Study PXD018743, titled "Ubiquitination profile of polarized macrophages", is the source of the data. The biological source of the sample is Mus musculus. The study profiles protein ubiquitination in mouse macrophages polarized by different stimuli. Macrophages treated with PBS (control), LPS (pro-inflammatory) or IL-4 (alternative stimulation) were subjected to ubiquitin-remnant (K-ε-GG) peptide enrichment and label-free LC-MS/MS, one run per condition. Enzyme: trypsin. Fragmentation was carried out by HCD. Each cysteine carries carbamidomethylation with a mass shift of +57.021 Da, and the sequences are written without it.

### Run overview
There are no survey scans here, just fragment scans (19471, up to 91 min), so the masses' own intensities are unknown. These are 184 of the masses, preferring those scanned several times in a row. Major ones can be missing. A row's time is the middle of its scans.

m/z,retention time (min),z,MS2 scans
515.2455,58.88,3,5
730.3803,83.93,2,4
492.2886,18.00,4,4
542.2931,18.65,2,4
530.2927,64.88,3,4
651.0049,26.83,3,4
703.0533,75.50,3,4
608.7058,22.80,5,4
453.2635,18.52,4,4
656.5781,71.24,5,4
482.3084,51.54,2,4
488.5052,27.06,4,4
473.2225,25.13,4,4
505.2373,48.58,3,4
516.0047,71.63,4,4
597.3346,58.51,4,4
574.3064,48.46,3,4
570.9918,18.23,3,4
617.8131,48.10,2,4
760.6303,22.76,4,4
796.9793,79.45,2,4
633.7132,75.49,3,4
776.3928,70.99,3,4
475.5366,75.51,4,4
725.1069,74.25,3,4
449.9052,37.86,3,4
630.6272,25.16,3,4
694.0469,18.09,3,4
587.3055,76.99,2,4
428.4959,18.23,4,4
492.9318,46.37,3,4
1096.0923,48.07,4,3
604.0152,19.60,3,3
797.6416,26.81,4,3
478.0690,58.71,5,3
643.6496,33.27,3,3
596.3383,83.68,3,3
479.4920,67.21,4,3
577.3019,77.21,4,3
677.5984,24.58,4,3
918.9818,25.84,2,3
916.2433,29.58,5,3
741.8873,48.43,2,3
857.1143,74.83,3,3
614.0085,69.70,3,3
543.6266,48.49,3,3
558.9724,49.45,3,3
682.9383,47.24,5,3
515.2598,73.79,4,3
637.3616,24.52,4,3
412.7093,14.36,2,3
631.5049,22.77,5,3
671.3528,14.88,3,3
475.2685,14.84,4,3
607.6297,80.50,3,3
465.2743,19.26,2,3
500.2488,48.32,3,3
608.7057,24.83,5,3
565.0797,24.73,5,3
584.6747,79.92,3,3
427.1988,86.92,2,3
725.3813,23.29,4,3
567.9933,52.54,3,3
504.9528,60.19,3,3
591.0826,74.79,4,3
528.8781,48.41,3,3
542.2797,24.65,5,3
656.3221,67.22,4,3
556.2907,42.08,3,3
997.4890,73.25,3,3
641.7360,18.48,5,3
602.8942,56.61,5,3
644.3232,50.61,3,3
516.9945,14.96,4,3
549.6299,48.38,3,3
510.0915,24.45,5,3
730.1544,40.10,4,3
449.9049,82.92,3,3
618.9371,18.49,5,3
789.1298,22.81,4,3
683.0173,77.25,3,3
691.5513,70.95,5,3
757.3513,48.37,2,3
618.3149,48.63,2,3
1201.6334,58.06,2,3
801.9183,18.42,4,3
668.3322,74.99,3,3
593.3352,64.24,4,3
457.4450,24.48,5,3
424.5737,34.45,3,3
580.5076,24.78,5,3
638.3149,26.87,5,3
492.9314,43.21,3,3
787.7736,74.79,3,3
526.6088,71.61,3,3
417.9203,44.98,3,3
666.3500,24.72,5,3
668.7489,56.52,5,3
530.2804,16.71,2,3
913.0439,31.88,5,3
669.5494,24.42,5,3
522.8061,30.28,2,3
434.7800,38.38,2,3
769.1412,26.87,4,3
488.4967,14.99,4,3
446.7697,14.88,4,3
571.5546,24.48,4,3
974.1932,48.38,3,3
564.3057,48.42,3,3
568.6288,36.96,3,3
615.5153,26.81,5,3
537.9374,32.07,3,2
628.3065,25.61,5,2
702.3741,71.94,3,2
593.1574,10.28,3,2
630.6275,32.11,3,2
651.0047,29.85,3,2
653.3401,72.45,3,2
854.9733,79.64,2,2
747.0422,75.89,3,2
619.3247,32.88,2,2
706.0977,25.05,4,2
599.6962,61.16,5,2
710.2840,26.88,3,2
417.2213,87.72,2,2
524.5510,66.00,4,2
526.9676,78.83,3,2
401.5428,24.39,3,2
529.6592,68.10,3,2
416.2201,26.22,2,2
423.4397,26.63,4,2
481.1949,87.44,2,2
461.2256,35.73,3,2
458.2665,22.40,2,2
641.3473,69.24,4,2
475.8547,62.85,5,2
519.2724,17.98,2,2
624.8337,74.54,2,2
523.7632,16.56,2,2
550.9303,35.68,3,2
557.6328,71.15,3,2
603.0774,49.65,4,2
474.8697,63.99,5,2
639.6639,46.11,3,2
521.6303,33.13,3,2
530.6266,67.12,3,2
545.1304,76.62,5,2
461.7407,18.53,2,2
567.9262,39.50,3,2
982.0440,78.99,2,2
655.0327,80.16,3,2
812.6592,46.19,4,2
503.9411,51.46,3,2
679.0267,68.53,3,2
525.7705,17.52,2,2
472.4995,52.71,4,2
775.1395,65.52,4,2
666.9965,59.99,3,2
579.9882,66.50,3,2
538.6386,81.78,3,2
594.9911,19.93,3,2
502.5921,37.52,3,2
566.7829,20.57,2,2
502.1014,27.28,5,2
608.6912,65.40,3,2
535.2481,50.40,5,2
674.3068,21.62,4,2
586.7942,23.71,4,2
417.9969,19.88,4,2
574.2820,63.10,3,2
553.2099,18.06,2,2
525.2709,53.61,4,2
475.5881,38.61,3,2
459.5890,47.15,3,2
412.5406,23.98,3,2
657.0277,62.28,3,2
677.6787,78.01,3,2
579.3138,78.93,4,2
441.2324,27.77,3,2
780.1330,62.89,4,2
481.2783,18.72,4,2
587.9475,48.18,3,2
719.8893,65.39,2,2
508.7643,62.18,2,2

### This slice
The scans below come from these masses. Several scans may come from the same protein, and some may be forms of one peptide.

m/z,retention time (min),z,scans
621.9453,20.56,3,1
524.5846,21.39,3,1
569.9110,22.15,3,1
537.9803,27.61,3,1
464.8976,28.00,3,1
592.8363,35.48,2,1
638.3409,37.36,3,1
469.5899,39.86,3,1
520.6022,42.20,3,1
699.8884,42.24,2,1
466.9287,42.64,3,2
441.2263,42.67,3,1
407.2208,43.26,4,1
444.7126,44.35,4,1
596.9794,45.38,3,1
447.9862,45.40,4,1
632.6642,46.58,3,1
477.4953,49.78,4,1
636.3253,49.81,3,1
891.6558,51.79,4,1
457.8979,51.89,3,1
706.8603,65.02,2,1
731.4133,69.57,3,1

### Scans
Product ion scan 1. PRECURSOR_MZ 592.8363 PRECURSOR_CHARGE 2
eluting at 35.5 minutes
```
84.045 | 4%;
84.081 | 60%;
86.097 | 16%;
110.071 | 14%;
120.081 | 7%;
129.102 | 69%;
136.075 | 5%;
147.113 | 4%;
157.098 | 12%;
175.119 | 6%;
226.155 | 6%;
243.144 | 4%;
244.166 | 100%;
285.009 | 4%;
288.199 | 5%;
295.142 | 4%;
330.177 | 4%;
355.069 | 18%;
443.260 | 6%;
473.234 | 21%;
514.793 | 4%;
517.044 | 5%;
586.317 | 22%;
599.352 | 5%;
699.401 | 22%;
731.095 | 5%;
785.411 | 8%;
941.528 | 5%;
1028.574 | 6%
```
Proposed peptide: GVSK[GG]ILGGDPK
How sure: 0.99
From: WD repeat-containing protein 1 (Wdr1, O88342)
Peak identities: y1 147.11; y2 244.17; y5 473.23; y6 586.32; y7 699.40; y8 941.53; y9 1028.57; y9++ 514.79; b2 157.10; b5 599.35; y2-H2O 226.16; a2 129.10; int(SK[GG]) 330.18; int(SK[GG]I) 443.26; immonium K-NH3 84.08; immonium L/I 86.10

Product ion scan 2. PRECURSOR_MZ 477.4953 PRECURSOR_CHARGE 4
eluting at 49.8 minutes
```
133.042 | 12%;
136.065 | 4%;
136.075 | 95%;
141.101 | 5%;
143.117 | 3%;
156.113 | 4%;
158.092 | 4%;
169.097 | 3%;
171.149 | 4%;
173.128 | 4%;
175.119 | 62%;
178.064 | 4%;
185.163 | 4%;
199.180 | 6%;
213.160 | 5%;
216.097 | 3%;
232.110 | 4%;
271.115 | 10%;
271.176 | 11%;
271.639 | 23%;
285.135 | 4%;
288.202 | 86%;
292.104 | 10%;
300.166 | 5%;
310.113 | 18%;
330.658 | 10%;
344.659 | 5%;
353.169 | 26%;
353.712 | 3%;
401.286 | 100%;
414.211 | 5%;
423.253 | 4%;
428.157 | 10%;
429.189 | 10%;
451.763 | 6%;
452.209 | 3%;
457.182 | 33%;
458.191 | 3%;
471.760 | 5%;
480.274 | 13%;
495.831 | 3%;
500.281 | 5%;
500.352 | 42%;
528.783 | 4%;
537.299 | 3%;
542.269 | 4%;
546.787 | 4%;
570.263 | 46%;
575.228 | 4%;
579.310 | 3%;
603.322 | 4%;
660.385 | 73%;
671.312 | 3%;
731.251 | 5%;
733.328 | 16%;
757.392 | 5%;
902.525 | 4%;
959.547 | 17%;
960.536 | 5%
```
Proposed peptide: GDHFLYTNGK[GG]CVILR
How sure: 0.99
From: WD repeat-containing protein 1 (Wdr1, O88342)
Peak identities: y1 175.12; y2 288.20; y3 401.29; y4 500.35; y5 660.39; y6 902.53; y6++ 451.76; y7 959.55; y7++ 480.27; y8++ 537.30; b3 310.11; b4 457.18; b5 570.26; b6 733.33; y1-NH3 158.09; y2-NH3 271.18; y7-NH3++ 471.76; y8-NH3++ 528.78; y9-NH3++ 579.31; b3-H2O 292.10; a4 429.19; a5 542.27; int(VI-CO) 185.16; int(VI) 213.16; int(TN) 216.10; int(HF) 285.14; int(GK[GG]) 300.17; int(NGK[GG]) 414.21; immonium C(cam) 133.04; immonium Y 136.08

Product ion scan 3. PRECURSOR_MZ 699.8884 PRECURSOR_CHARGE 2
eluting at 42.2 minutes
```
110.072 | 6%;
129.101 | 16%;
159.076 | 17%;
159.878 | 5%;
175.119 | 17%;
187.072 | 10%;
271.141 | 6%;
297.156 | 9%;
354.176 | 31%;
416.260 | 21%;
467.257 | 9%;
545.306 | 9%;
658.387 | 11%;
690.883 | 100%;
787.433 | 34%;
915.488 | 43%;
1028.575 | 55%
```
Proposed peptide: QK[GG]LQELELQR
How sure: 0.99
From: A-kinase anchoring protein 17A (Akap17a, A0AAA9WW07)
Peak identities: y1 175.12; y3 416.26; y4 545.31; y5 658.39; y6 787.43; y7 915.49; y8 1028.58; b2-NH3 354.18; b3-NH3 467.26; p-H2O++ 690.88

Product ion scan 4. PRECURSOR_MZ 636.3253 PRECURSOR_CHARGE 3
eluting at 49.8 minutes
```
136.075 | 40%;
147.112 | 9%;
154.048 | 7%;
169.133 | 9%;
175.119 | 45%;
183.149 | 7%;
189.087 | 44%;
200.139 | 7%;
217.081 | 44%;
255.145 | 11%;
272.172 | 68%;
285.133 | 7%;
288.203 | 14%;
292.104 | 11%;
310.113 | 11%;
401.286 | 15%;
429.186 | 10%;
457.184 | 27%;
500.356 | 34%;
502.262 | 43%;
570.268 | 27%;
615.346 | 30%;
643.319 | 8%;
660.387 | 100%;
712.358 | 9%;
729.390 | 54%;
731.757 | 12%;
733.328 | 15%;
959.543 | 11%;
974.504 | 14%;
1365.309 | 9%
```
The same neutral mass as scan 2, in a different charge state and at about the same time. Recurring here: scan 2's b5, b6, y1, y2, y3, y4, y5 and y7.
Proposed peptide: GDHFLYTNGK[GG]CVILR
How sure: 0.99
From: WD repeat-containing protein 1 (Wdr1, O88342)
Peak identities: y1 175.12; y2 288.20; y3 401.29; y4 500.36; y5 660.39; y7 959.54; b3 310.11; b4 457.18; b5 570.27; b6 733.33; b3-H2O 292.10; a4 429.19; int(HF) 285.13; immonium Y 136.08

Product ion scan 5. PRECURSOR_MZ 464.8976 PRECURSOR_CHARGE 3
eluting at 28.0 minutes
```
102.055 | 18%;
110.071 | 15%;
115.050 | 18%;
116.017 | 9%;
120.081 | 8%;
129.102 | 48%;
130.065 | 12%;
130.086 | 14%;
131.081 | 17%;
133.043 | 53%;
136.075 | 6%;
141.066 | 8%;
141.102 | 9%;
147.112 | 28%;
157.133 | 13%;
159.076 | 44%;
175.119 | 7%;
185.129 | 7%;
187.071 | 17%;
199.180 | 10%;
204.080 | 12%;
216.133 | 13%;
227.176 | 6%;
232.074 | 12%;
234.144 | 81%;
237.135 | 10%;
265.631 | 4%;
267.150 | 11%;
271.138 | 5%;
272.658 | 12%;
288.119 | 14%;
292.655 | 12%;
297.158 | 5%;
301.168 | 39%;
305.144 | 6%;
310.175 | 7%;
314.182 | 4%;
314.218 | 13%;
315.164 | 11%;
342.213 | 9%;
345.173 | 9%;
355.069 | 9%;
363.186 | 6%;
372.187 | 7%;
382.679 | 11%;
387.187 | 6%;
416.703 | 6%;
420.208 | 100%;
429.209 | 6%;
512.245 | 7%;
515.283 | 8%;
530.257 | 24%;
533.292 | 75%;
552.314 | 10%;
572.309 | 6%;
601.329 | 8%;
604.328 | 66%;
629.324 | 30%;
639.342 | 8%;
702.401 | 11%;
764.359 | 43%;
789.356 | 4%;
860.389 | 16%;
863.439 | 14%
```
Proposed peptide: TGEK[GG]VCALGESK
How sure: 0.99
From: WD repeat-containing protein 1 (Wdr1, O88342)
Peak identities: y1 147.11; y2 234.14; y3 363.19; y4 420.21; y5 533.29; y5++ 267.15; y6 604.33; y7 764.36; y7++ 382.68; b2 159.08; b3 288.12; b4 530.26; b4++ 265.63; b5 629.32; b5++ 315.16; b6 789.36; b7 860.39; y1-H2O 129.10; y1-NH3 130.09; y2-H2O 216.13; y3-H2O 345.17; y5-H2O 515.28; b2-H2O 141.07; b4-H2O 512.25; a2 131.08; a5 601.33; int(AL-CO) 157.13; int(AL) 185.13; int(GE) 187.07; int(CA-CO) 204.08; int(CA) 232.07; int(K[GG]V-CO) 314.22; int(K[GG]V) 342.21; int(EK[GG]) 372.19; int(LGES) 387.19; int(GEK[GG]) 429.21; immonium E 102.06; immonium C(cam) 133.04

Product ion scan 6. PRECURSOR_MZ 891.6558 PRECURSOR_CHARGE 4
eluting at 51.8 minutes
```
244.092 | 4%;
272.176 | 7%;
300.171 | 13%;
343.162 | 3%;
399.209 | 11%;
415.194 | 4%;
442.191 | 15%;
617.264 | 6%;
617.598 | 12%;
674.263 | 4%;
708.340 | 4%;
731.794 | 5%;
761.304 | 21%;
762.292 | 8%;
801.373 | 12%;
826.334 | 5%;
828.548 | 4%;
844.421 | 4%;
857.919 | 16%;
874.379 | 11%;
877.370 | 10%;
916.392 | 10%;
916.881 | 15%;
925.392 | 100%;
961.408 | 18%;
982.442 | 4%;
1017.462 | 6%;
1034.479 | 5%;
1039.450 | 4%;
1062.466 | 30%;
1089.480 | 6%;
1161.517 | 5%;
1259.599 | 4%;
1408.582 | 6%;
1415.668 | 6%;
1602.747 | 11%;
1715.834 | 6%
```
Proposed peptide: IWDTDRETK[GG]VQDIPTGADSCVTSLSCDSHR
How sure: 0.99
From: Regulatory-associated protein of mTOR (Rptor, Q8K4Q0)
Peak identities: y3 399.21; y5 674.26; y6 761.30; y7 874.38; y8 961.41; y9 1062.47; y10 1161.52; y12 1408.58; y15++ 826.33; y17++ 925.39; y17+++ 617.26; y19++ 1039.45; b2 300.17; b3 415.19; b8 1017.46; b9 1259.60; b12++ 801.37; b13++ 857.92; y17-H2O++ 916.39; y17-NH3++ 916.88; a2 272.18; int(QD) 244.09; int(VQD) 343.16; int(PTGAD) 442.19; y17+++ 13C 617.60

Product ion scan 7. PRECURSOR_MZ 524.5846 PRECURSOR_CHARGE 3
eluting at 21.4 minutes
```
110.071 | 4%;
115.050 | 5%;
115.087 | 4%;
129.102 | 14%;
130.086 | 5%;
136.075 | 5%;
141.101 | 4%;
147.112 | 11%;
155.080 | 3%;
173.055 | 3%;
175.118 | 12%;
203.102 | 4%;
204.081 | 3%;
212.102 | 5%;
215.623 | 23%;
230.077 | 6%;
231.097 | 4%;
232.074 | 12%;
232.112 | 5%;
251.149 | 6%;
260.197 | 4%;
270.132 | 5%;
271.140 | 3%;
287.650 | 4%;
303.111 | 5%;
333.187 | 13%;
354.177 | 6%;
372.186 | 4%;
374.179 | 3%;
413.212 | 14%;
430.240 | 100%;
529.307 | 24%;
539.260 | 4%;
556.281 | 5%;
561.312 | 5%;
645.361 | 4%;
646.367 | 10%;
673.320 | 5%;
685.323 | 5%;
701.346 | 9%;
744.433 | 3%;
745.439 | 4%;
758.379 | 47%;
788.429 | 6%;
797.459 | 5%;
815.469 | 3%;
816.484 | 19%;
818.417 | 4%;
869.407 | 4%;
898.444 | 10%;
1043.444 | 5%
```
Proposed peptide: EK[GG]ANQEGGDVPGTR
How sure: 0.99
From: Low density lipoprotein receptor adapter protein 1 (Ldlrap1, Q8C142)
Peak identities: y1 175.12; y3 333.19; y4 430.24; y4++ 215.62; y5 529.31; y8 758.38; b2 372.19; b5 685.32; b9 1043.44; y4-NH3 413.21; y9-H2O 869.41; b2-H2O 354.18; b4-H2O 539.26; b4-H2O++ 270.13; int(GG) 115.05; int(PG) 155.08; int(GD) 173.06; int(GGD) 230.08; int(K[GG]ANQ) 556.28

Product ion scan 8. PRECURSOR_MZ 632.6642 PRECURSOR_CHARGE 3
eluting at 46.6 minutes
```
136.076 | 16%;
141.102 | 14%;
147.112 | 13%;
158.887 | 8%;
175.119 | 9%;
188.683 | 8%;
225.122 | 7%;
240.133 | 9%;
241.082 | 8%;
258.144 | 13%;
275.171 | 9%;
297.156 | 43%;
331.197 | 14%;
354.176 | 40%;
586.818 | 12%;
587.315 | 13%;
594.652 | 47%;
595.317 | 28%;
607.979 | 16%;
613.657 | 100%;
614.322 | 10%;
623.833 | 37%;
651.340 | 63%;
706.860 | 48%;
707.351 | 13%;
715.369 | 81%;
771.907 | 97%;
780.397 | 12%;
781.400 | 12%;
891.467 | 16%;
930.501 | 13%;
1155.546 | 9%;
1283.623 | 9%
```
Proposed peptide: [Gln->pyro-Glu]-QK[GG]LQELELQREEQK
How sure: 0.99
From: A-kinase anchoring protein 17A (Akap17a, A0AAA9WW07)
Peak identities: y1 147.11; y2 275.17; y7 930.50; y9++ 586.82; y10++ 651.34; y11++ 715.37; y12++ 771.91; b2 354.18; b4 595.32; y2-NH3 258.14; y11-NH3++ 706.86; y9++ 13C 587.32

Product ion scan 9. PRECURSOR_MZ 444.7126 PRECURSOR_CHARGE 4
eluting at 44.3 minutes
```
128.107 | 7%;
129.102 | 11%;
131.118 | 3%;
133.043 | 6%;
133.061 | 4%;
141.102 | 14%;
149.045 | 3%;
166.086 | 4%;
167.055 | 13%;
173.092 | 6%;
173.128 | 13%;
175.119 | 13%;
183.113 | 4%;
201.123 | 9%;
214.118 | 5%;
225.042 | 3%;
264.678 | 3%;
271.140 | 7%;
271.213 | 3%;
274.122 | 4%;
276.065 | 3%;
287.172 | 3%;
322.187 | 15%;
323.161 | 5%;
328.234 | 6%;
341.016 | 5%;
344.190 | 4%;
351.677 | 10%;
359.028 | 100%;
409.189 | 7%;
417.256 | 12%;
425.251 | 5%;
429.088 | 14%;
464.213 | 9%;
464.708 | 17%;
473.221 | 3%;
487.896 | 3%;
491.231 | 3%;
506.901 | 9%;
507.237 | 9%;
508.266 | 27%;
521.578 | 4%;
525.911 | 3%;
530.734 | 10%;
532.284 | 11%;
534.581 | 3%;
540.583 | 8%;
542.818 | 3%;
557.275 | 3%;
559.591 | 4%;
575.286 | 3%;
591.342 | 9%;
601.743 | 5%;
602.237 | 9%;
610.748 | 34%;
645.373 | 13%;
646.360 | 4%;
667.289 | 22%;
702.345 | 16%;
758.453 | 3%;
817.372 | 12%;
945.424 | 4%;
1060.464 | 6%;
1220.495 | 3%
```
Proposed peptide: VTK[GG]ICDQDGHWFR
How sure: 0.99
From: Calcitonin gene-related peptide type 1 receptor (Calcrl, Q9R1W5)
Peak identities: y1 175.12; y2 322.19; y3 508.27; y5 702.35; y5++ 351.68; y6 817.37; y6++ 409.19; y7 945.42; y7++ 473.22; y8 1060.46; y8++ 530.73; y9 1220.50; y9++ 610.75; y10++ 667.29; y11+++ 525.91; y12+++ 559.59; b2 201.12; b12+++ 534.58; y7-H2O++ 464.21; y7-NH3++ 464.71; y9-H2O++ 601.74; y9-NH3++ 602.24; b2-H2O 183.11; b3-H2O 425.25; a2 173.13; int(IC) 274.12; int(CD) 276.07; int(TK[GG]) 344.19; immonium C(cam) 133.04

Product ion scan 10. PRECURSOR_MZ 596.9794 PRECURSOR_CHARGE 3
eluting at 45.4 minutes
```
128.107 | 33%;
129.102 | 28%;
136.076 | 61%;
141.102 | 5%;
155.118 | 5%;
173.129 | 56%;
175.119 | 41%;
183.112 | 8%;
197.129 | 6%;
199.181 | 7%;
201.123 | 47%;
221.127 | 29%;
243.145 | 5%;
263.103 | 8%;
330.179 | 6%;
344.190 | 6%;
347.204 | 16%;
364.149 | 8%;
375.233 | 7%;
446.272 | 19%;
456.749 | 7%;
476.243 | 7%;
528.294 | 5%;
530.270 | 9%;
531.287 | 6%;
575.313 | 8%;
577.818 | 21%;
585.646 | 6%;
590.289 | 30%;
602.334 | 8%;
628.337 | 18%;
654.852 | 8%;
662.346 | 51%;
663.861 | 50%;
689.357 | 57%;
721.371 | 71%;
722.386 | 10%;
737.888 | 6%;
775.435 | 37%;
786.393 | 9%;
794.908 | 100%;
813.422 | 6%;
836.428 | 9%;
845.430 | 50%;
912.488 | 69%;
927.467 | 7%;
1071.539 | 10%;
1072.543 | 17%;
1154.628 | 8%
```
Proposed peptide: VTFDATK[GG]HLSEASIR
How sure: 0.99
From: A-kinase anchoring protein 17A (Akap17a, A0AAA9WW07)
Peak identities: y1 175.12; y3 375.23; y4 446.27; y5 575.31; y6 662.35; y7 775.44; y8 912.49; y8++ 456.75; y9 1154.63; y9++ 577.82; y10++ 628.34; y11++ 663.86; y12++ 721.37; y13++ 794.91; y13+++ 530.27; y14++ 845.43; b2 201.12; y11-H2O++ 654.85; y13-NH3++ 786.39; y14-H2O++ 836.43; b2-H2O 183.11; b3-H2O 330.18; a2 173.13; int(FD) 263.10; int(TK[GG]) 344.19; int(TFD) 364.15

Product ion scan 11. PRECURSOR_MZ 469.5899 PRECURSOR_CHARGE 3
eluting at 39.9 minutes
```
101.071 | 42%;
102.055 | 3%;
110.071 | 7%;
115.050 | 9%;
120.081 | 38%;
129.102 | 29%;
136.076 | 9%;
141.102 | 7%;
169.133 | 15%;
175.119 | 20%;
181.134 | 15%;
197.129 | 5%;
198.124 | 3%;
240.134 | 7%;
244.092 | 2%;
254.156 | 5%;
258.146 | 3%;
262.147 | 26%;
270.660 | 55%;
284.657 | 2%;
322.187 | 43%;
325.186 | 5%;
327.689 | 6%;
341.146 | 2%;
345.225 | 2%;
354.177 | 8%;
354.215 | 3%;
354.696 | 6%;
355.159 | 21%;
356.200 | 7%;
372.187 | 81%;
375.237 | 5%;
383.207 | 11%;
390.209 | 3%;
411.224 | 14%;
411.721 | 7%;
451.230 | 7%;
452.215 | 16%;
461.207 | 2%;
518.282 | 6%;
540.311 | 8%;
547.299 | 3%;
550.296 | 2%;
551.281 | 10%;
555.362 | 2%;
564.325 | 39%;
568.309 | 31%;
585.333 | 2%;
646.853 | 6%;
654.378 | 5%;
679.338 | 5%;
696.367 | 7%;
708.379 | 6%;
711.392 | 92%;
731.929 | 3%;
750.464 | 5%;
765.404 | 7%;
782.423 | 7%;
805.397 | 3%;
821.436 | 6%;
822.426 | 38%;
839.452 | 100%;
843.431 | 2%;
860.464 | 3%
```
Proposed peptide: KENPVQFK[GG]FR
How sure: 0.99
From: Ezrin (Ezr, P26040)
Peak identities: y1 175.12; y2 322.19; y3 564.33; y4 711.39; y4++ 356.20; y5 839.45; b2 258.15; b3 372.19; b5 568.31; b5++ 284.66; b6 696.37; b7 843.43; y3-NH3 547.30; y5-NH3 822.43; b2-H2O 240.13; b3-H2O 354.18; b3-NH3 355.16; b4-H2O 451.23; b4-NH3 452.22; b5-H2O 550.30; b5-NH3 551.28; b6-NH3 679.34; a5 540.31; int(PV-CO) 169.13; int(PV) 197.13; int(EN) 244.09; int(PVQ) 325.19; int(ENP) 341.15; immonium Q 101.07; immonium E 102.06; immonium F 120.08

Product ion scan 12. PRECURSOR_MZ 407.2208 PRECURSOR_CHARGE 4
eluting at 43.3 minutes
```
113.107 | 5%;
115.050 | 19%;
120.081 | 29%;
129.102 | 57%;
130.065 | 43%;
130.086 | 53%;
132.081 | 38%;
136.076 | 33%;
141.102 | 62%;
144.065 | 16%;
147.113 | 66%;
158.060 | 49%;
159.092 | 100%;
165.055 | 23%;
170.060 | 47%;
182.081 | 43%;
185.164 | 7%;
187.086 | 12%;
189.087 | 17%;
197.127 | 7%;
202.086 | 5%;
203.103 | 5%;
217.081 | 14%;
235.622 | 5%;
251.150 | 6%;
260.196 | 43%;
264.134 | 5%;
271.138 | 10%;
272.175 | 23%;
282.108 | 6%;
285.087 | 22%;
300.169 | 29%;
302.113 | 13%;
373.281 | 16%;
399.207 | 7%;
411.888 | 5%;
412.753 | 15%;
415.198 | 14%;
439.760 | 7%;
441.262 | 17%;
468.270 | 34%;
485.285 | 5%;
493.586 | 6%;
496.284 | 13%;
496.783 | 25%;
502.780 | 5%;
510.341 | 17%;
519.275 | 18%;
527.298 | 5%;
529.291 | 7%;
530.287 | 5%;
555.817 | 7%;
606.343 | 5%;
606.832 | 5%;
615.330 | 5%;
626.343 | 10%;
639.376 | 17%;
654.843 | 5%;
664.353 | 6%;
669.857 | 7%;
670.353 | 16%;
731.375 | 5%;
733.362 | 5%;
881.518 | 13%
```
Proposed peptide: IWDTTQK[GG]EHLLK
How sure: 0.99
From: WD repeat-containing protein 1 (Wdr1, O88342)
Peak identities: y1 147.11; y2 260.20; y3 373.28; y4 510.34; y5 639.38; y6 881.52; y6++ 441.26; y8++ 555.82; y9++ 606.34; b2 300.17; b3 415.20; y1-H2O 129.10; y1-NH3 130.09; y7-H2O++ 496.28; y7-NH3++ 496.78; y10-H2O++ 654.84; b11-H2O++ 731.38; a2 272.18; immonium W 159.09

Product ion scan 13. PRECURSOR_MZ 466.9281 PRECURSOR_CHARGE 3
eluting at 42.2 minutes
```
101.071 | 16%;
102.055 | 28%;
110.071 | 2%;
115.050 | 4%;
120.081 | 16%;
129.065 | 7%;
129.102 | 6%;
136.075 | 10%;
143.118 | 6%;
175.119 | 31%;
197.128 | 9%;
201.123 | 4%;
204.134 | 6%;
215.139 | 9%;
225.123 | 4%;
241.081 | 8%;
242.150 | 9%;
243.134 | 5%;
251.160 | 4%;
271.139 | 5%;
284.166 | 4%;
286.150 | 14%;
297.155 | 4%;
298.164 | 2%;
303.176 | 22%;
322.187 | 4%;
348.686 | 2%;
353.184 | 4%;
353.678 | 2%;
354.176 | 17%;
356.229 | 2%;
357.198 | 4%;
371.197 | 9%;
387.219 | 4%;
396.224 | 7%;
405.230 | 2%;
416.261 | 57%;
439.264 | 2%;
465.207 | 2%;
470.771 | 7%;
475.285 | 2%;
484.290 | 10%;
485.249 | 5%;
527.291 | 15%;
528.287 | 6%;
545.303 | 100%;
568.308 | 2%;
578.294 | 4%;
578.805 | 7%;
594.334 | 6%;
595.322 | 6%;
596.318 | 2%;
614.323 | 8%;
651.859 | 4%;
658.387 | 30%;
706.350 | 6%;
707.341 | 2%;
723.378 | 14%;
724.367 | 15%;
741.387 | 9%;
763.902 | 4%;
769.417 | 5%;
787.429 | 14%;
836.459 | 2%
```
The same neutral mass as scan 3, in a different charge state and at about the same time. Recurring here: that scan's y1, y3, y4, y5 and y6.
Proposed peptide: QK[GG]LQELELQR
How sure: 0.99
From: A-kinase anchoring protein 17A (Akap17a, A0AAA9WW07)
Peak identities: y1 175.12; y2 303.18; y3 416.26; y4 545.30; y5 658.39; y6 787.43; b3 484.29; b5 741.39; y2-NH3 286.15; y4-H2O 527.29; y6-H2O 769.42; b2-NH3 354.18; b4-H2O 594.33; b4-NH3 595.32; b4-NH3++ 298.16; b5-H2O 723.38; b5-NH3 724.37; b6-H2O 836.46; a1 101.07; int(EL-CO) 215.14; int(EL-H2O) 225.12; int(LQ) 242.15; int(EL) 243.13; int(K[GG]L) 356.23; immonium E 102.06

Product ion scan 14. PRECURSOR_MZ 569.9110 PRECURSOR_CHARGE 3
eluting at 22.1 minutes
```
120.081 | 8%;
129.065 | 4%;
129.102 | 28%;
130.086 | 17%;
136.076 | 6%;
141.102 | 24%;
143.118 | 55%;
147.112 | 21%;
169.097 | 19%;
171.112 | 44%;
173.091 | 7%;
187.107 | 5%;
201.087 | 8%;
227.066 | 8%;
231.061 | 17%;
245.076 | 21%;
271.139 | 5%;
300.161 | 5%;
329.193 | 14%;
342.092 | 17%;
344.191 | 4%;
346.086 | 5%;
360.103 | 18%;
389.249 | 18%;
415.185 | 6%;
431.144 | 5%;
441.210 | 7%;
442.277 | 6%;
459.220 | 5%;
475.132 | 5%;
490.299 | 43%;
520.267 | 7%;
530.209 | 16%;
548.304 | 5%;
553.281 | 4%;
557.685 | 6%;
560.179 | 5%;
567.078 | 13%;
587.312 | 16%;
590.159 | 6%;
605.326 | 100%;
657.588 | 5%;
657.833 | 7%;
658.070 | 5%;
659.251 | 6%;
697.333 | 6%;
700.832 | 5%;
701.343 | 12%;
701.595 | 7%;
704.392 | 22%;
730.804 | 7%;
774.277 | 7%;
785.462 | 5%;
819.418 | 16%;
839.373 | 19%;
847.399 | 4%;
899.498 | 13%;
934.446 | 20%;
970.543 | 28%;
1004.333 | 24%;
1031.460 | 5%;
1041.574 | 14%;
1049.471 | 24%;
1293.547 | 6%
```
Proposed peptide: VAEDDEDDDVDTK[GG]K
How sure: 0.99
From: Prothymosin alpha (Ptma, P26350)
Peak identities: y1 147.11; y2 389.25; y3 490.30; y4 605.33; y5 704.39; y6 819.42; y7 934.45; y8 1049.47; y10 1293.55; b2 171.11; b4 415.19; b5 530.21; b6 659.25; b7 774.28; b9 1004.33; y1-H2O 129.10; y1-NH3 130.09; y4-H2O 587.31; y5-NH3++ 344.19; y8-H2O 1031.46; a2 143.12; int(AE-CO) 173.09; int(AE) 201.09; int(ED-H2O) 227.07; int(DD) 231.06; int(ED) 245.08; int(EDD-H2O) 342.09; int(DDD) 346.09; int(EDD) 360.10; int(DTK[GG]-H2O) 441.21; int(DTK[GG]) 459.22; int(DDED) 475.13

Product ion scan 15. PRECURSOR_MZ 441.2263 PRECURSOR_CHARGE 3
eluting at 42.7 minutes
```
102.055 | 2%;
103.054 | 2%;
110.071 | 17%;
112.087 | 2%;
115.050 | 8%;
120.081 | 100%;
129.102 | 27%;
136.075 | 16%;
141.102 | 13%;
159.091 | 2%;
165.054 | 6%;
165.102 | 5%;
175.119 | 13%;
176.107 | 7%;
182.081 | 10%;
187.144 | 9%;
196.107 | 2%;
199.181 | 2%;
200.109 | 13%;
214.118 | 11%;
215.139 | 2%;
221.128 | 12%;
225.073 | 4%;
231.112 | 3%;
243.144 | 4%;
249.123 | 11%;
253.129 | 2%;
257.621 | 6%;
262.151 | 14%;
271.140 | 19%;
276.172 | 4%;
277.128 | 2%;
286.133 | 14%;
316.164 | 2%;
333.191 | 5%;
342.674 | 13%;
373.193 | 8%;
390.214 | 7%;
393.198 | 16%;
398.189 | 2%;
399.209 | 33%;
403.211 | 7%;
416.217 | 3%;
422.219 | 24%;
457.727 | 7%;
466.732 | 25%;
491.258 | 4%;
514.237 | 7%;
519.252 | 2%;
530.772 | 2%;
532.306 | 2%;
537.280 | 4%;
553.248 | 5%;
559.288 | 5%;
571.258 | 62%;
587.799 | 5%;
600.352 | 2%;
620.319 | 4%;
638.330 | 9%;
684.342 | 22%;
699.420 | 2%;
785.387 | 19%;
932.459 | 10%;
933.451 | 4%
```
Proposed peptide: FK[GG]FTIGDHSR
How sure: 0.99
From: WD repeat-containing protein 1 (Wdr1, O88342)
Peak identities: y1 175.12; y2 262.15; y3 399.21; y3++ 200.11; y4 514.24; y4++ 257.62; y5 571.26; y5++ 286.13; y6 684.34; y6++ 342.67; y7 785.39; y7++ 393.20; y8 932.46; y8++ 466.73; y9++ 587.80; b2 390.21; b3 537.28; b4 638.33; y5-H2O 553.25; y5-H2O++ 277.13; y8-H2O++ 457.73; b4-H2O 620.32; int(TI-CO) 187.14; int(TI) 215.14; int(FT-CO) 221.13; int(FT-H2O) 231.11; int(FT) 249.12; int(K[GG]FT) 491.26; immonium H 110.07; immonium R-NH3 112.09; immonium F 120.08

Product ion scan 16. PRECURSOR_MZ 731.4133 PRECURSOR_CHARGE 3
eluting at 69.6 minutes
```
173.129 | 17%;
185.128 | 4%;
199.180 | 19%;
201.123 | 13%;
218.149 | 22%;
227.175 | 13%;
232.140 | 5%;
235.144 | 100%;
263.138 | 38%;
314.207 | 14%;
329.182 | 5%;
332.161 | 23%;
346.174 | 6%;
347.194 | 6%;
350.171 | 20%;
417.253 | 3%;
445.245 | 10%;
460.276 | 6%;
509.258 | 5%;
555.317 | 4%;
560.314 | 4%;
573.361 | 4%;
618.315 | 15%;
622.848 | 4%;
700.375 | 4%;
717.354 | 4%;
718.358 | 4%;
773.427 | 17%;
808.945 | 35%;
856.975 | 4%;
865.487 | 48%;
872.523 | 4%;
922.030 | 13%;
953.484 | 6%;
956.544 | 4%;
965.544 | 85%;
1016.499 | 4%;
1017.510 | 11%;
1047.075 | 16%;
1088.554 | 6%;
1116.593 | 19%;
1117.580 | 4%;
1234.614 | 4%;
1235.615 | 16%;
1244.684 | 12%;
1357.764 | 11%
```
Proposed peptide: VYSILASTLKDEGK[GG]LLEAK
How sure: 0.99
From: WD repeat-containing protein 1 (Wdr1, O88342)
Peak identities: y2 218.15; y3 347.19; y4 460.28; y5 573.36; y7 872.52; y9 1116.59; y10 1244.68; y10++ 622.85; y11 1357.76; y13++ 773.43; y14++ 808.95; y15++ 865.49; y16++ 922.03; y17++ 965.54; y18++ 1047.08; b2 263.14; b3 350.17; y2-NH3 201.12; y3-H2O 329.18; y15-NH3++ 856.98; y17-H2O++ 956.54; b3-H2O 332.16; b4-H2O 445.25; a2 235.14; int(LA) 185.13; int(IL-CO) 199.18; int(IL) 227.18; int(SIL) 314.21

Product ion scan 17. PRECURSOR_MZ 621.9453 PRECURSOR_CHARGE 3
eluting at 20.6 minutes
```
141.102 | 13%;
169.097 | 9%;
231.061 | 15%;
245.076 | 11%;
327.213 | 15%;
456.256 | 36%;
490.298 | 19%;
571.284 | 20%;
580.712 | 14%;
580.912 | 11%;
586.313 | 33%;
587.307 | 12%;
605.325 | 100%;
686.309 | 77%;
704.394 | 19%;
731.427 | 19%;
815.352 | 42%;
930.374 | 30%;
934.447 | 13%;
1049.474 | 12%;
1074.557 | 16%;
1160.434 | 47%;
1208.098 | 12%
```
Against scan 14, the neutral mass is about 156.10 Da heavier. Shared peaks include that scan's y3, y4, y5, y7 and y8. Shifted by that mass: scan 14's b2 to 327.21 (b3 here), b4 to 571.28 (b5 here), b5 to 686.31 (b6 here), b6 to 815.35 (b7 here), b7 to 930.37 (b8 here).
Proposed peptide: RVAEDDEDDDVDTK[GG]K
How sure: 0.98
From: Prothymosin alpha (Ptma, P26350)
Peak identities: y3 490.30; y4 605.33; y5 704.39; y7 934.45; y8 1049.47; b3 327.21; b4 456.26; b5 571.28; b6 686.31; b7 815.35; b8 930.37; b10 1160.43; int(DD) 231.06; int(ED) 245.08

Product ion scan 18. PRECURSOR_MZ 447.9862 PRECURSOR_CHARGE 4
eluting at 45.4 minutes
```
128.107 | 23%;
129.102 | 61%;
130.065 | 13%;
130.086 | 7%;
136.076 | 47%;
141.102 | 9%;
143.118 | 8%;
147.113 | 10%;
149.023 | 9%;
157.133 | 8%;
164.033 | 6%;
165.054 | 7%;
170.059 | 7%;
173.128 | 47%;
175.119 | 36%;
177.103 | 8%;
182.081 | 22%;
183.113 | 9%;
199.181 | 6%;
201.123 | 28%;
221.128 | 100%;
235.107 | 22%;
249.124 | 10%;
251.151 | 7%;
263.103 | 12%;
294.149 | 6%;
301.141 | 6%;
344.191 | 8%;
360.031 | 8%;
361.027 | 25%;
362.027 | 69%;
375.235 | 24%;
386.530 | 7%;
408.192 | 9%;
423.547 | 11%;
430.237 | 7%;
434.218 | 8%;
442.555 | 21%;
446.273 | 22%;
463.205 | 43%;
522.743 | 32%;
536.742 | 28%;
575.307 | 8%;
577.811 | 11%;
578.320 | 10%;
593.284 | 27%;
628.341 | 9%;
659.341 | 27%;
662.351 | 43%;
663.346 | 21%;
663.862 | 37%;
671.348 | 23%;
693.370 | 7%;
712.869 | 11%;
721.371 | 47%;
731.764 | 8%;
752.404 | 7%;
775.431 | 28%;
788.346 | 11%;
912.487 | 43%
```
Same neutral mass as scan 10, at another charge and at about the same time. The peaks in common include scan 10's y5, y6, y7, y8, y9++, y10++, y11++ and y12++.
Proposed peptide: VTFDATK[GG]HLSEASIR
How sure: 0.99
From: A-kinase anchoring protein 17A (Akap17a, A0AAA9WW07)
Peak identities: y1 175.12; y3 375.24; y4 446.27; y5 575.31; y6 662.35; y7 775.43; y8 912.49; y9++ 577.81; y10++ 628.34; y11++ 663.86; y12++ 721.37; b2 201.12; y12-NH3++ 712.87; b2-H2O 183.11; a2 173.13

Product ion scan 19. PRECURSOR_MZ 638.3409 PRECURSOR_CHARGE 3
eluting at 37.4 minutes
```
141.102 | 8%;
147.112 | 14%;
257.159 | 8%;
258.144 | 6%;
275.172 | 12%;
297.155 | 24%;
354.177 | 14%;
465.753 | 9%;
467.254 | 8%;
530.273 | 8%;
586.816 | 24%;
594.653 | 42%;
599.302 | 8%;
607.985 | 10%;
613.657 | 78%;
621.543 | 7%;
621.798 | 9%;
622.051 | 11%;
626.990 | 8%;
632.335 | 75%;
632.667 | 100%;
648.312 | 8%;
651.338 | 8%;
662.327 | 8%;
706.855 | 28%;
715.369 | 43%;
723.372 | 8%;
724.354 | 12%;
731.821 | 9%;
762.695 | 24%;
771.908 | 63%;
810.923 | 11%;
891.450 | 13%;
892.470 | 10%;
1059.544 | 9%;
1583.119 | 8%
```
Against scan 8, the neutral mass is about 17.03 Da heavier. Recurring here: scan 8's y1, y2, y9++, y10++, y11++ and y12++.
Proposed peptide: QK[GG]LQELELQREEQK
How sure: 0.99
From: A-kinase anchoring protein 17A (Akap17a, A0AAA9WW07)
Peak identities: y1 147.11; y2 275.17; y7++ 465.75; y8 1059.54; y8++ 530.27; y9++ 586.82; y10++ 651.34; y11++ 715.37; y12++ 771.91; y2-H2O 257.16; y2-NH3 258.14; y11-NH3++ 706.86; b2-NH3 354.18; b5-H2O 723.37; b12-H2O++ 810.92; p-H2O+++ 632.34; p-NH3+++ 632.67

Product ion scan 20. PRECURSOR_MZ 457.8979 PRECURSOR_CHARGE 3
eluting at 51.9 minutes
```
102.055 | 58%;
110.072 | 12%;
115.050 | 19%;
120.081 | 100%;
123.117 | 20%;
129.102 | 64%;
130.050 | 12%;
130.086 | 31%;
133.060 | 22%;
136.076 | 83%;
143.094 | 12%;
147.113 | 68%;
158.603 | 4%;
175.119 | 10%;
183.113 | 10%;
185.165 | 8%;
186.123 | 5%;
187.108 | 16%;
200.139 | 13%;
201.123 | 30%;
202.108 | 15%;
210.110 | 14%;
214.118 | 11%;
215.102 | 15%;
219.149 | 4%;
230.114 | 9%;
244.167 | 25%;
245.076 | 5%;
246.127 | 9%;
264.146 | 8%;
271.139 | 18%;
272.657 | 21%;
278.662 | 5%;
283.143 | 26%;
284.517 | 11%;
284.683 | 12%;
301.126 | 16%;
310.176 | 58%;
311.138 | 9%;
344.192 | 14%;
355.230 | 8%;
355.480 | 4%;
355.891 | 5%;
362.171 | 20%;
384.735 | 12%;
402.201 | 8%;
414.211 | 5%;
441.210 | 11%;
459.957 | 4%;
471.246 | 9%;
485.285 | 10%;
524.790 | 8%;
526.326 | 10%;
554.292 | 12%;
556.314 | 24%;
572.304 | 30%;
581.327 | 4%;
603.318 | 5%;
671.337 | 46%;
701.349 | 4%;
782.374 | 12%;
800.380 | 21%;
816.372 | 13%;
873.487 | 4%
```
Proposed peptide: TK[GG]DIEDVFYK
How sure: 0.99
From: Serine/arginine-rich splicing factor 1 (Srsf1, Q6PDM2)
Peak identities: y1 147.11; y2 310.18; y4 556.31; y4++ 278.66; y5 671.34; y6 800.38; b2 344.19; b3++ 230.11; b4 572.30; b5 701.35; b6 816.37; y1-H2O 129.10; y1-NH3 130.09; y6-H2O 782.37; b3-H2O 441.21; b4-H2O 554.29; int(DV-CO) 187.11; int(DV) 215.10; int(ED) 245.08; int(FY-CO) 283.14; int(FY) 311.14; int(DVF) 362.17; immonium E 102.06; immonium F 120.08; immonium Y 136.08

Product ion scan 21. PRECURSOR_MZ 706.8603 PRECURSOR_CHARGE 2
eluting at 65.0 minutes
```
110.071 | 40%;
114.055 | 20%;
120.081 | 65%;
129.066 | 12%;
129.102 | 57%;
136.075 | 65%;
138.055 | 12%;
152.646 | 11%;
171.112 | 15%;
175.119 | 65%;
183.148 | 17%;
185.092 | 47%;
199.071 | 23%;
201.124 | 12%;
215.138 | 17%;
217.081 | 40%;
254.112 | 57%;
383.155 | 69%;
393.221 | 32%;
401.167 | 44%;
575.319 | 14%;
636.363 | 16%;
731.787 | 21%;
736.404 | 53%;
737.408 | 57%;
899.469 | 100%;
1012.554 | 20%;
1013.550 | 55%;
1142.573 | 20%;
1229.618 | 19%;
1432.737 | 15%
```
Proposed peptide: [Acetyl]-AASELYTK[GG]FAR
How sure: 0.99
From: Unconventional myosin-Va (Myo5a, Q99104)
Peak identities: y1 175.12; y3 393.22; y5 736.40; y6 899.47; y7 1012.55; b1 114.06; b2 185.09; b4 401.17; b3-H2O 254.11; b4-H2O 383.16; int(SE-H2O) 199.07; int(SE) 217.08; immonium F 120.08; immonium Y 136.08

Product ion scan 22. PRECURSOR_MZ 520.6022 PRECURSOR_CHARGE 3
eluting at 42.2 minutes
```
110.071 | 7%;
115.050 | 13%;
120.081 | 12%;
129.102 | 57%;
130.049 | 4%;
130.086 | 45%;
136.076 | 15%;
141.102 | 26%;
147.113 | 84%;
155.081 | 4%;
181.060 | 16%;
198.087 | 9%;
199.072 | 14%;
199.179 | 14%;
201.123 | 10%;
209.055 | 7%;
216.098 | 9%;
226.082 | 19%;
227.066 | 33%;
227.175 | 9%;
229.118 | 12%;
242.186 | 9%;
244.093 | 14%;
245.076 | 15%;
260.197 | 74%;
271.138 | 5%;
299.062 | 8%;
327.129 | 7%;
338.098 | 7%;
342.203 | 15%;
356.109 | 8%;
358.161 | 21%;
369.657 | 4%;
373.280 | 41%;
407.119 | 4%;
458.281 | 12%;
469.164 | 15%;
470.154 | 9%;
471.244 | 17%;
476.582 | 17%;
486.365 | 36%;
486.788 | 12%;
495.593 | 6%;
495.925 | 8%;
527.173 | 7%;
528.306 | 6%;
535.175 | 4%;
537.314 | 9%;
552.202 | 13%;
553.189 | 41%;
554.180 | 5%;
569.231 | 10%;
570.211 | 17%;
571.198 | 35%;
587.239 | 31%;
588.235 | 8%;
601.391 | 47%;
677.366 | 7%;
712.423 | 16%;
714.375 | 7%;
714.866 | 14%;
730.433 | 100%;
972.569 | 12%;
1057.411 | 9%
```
Proposed peptide: QDENTK[GG]EDILLK
How sure: 0.99
From: Vacuolar protein sorting-associated protein 8 homolog (Vps8, Q0P5W1)
Peak identities: y1 147.11; y2 260.20; y3 373.28; y4 486.37; y5 601.39; y6 730.43; y7 972.57; y7++ 486.79; y8++ 537.31; b2 244.09; y1-H2O 129.10; y1-NH3 130.09; y2-H2O 242.19; y6-H2O 712.42; y8-H2O++ 528.31; b2-H2O 226.08; b2-NH3 227.07; b3-NH3 356.11; b4-H2O 469.16; b4-NH3 470.15; b5-H2O 570.21; b5-NH3 571.20; b8-NH3 1057.41; a2 216.10; int(IL-CO) 199.18; int(DI-CO) 201.12; int(IL) 227.18; int(DI) 229.12; int(DE) 245.08; int(DIL) 342.20; int(EDI) 358.16; int(EDIL) 471.24

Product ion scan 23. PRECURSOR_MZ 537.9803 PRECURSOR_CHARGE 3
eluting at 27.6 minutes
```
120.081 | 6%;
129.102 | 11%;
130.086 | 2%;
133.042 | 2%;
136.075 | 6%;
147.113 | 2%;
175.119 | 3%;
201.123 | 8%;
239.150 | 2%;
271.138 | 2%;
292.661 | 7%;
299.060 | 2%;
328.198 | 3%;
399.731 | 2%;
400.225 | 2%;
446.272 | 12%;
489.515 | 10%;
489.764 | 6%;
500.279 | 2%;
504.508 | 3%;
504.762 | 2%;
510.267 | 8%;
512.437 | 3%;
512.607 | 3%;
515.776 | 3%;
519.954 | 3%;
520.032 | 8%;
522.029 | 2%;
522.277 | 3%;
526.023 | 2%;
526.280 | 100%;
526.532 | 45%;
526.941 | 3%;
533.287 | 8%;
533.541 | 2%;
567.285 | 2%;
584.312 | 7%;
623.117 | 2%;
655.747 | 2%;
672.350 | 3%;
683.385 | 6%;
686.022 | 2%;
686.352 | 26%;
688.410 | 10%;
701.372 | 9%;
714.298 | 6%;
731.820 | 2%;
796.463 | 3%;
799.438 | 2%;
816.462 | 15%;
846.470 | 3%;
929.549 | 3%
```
Proposed peptide: KQAQQVIQK[GG]GITR
How sure: 0.99
From: Regulatory-associated protein of mTOR (Rptor, Q8K4Q0)
Peak identities: y1 175.12; y4 446.27; y5 688.41; y6 816.46; y7 929.55; b3 328.20; b5 584.31; b5++ 292.66; b6 683.39; b7 796.46; y6-NH3 799.44; y6-H2O++ 399.73; y6-NH3++ 400.23; b2-H2O 239.15; b2-H2O++ 120.08; b5-NH3 567.29

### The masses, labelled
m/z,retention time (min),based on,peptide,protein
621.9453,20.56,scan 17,RVAEDDEDDDVDTK[GG]K,Ptma
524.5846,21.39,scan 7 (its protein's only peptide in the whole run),EK[GG]ANQEGGDVPGTR,Ldlrap1 (rests on one peptide)
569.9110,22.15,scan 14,VAEDDEDDDVDTK[GG]K,Ptma
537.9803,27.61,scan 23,KQAQQVIQK[GG]GITR,Rptor
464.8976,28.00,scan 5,TGEK[GG]VCALGESK,Wdr1
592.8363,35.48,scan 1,GVSK[GG]ILGGDPK,Wdr1
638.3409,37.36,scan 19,QK[GG]LQELELQREEQK,Akap17a
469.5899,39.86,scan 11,KENPVQFK[GG]FR,Ezr
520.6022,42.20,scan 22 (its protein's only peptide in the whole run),QDENTK[GG]EDILLK,Vps8 (rests on one peptide)
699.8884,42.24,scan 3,QK[GG]LQELELQR,Akap17a
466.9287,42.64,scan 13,QK[GG]LQELELQR,Akap17a
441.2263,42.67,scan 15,FK[GG]FTIGDHSR,Wdr1
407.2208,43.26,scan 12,IWDTTQK[GG]EHLLK,Wdr1
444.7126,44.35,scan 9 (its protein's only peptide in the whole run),VTK[GG]ICDQDGHWFR,Calcrl (rests on one peptide)
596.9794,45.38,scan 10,VTFDATK[GG]HLSEASIR,Akap17a
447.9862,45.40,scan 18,VTFDATK[GG]HLSEASIR,Akap17a
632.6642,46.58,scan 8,[Gln->pyro-Glu]-QK[GG]LQELELQREEQK,Akap17a
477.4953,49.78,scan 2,GDHFLYTNGK[GG]CVILR,Wdr1
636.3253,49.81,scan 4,GDHFLYTNGK[GG]CVILR,Wdr1
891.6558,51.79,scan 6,IWDTDRETK[GG]VQDIPTGADSCVTSLSCDSHR,Rptor
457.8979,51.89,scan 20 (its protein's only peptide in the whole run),TK[GG]DIEDVFYK,Srsf1 (rests on one peptide)
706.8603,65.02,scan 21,[Acetyl]-AASELYTK[GG]FAR,Myo5a
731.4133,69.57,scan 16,VYSILASTLKDEGK[GG]LLEAK,Wdr1

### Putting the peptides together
- Scans 1, 2, 4, 5, 12, 15 and 16: 6 peptides of WD repeat-containing protein 1 (Wdr1, O88342). These scans cover residues 18-43, 84-95, 181-190, 220-231 and 471-489 of its 606 residues.
- Scans 3, 8, 10, 13, 18 and 19: 3 peptides of A-kinase anchoring protein 17A (Akap17a, A0AAA9WW07). These scans cover residues 311-325 and 332-345 of its 717 residues.
- Scans 6 and 23: 2 peptides of Regulatory-associated protein of mTOR (Rptor, Q8K4Q0). These scans cover residues 1000-1012 and 1149-1178 of its 1335 residues.
- Scans 14 and 17: 2 peptides of Prothymosin alpha (Ptma, P26350). These scans cover residues 90-104 of its 111 residues.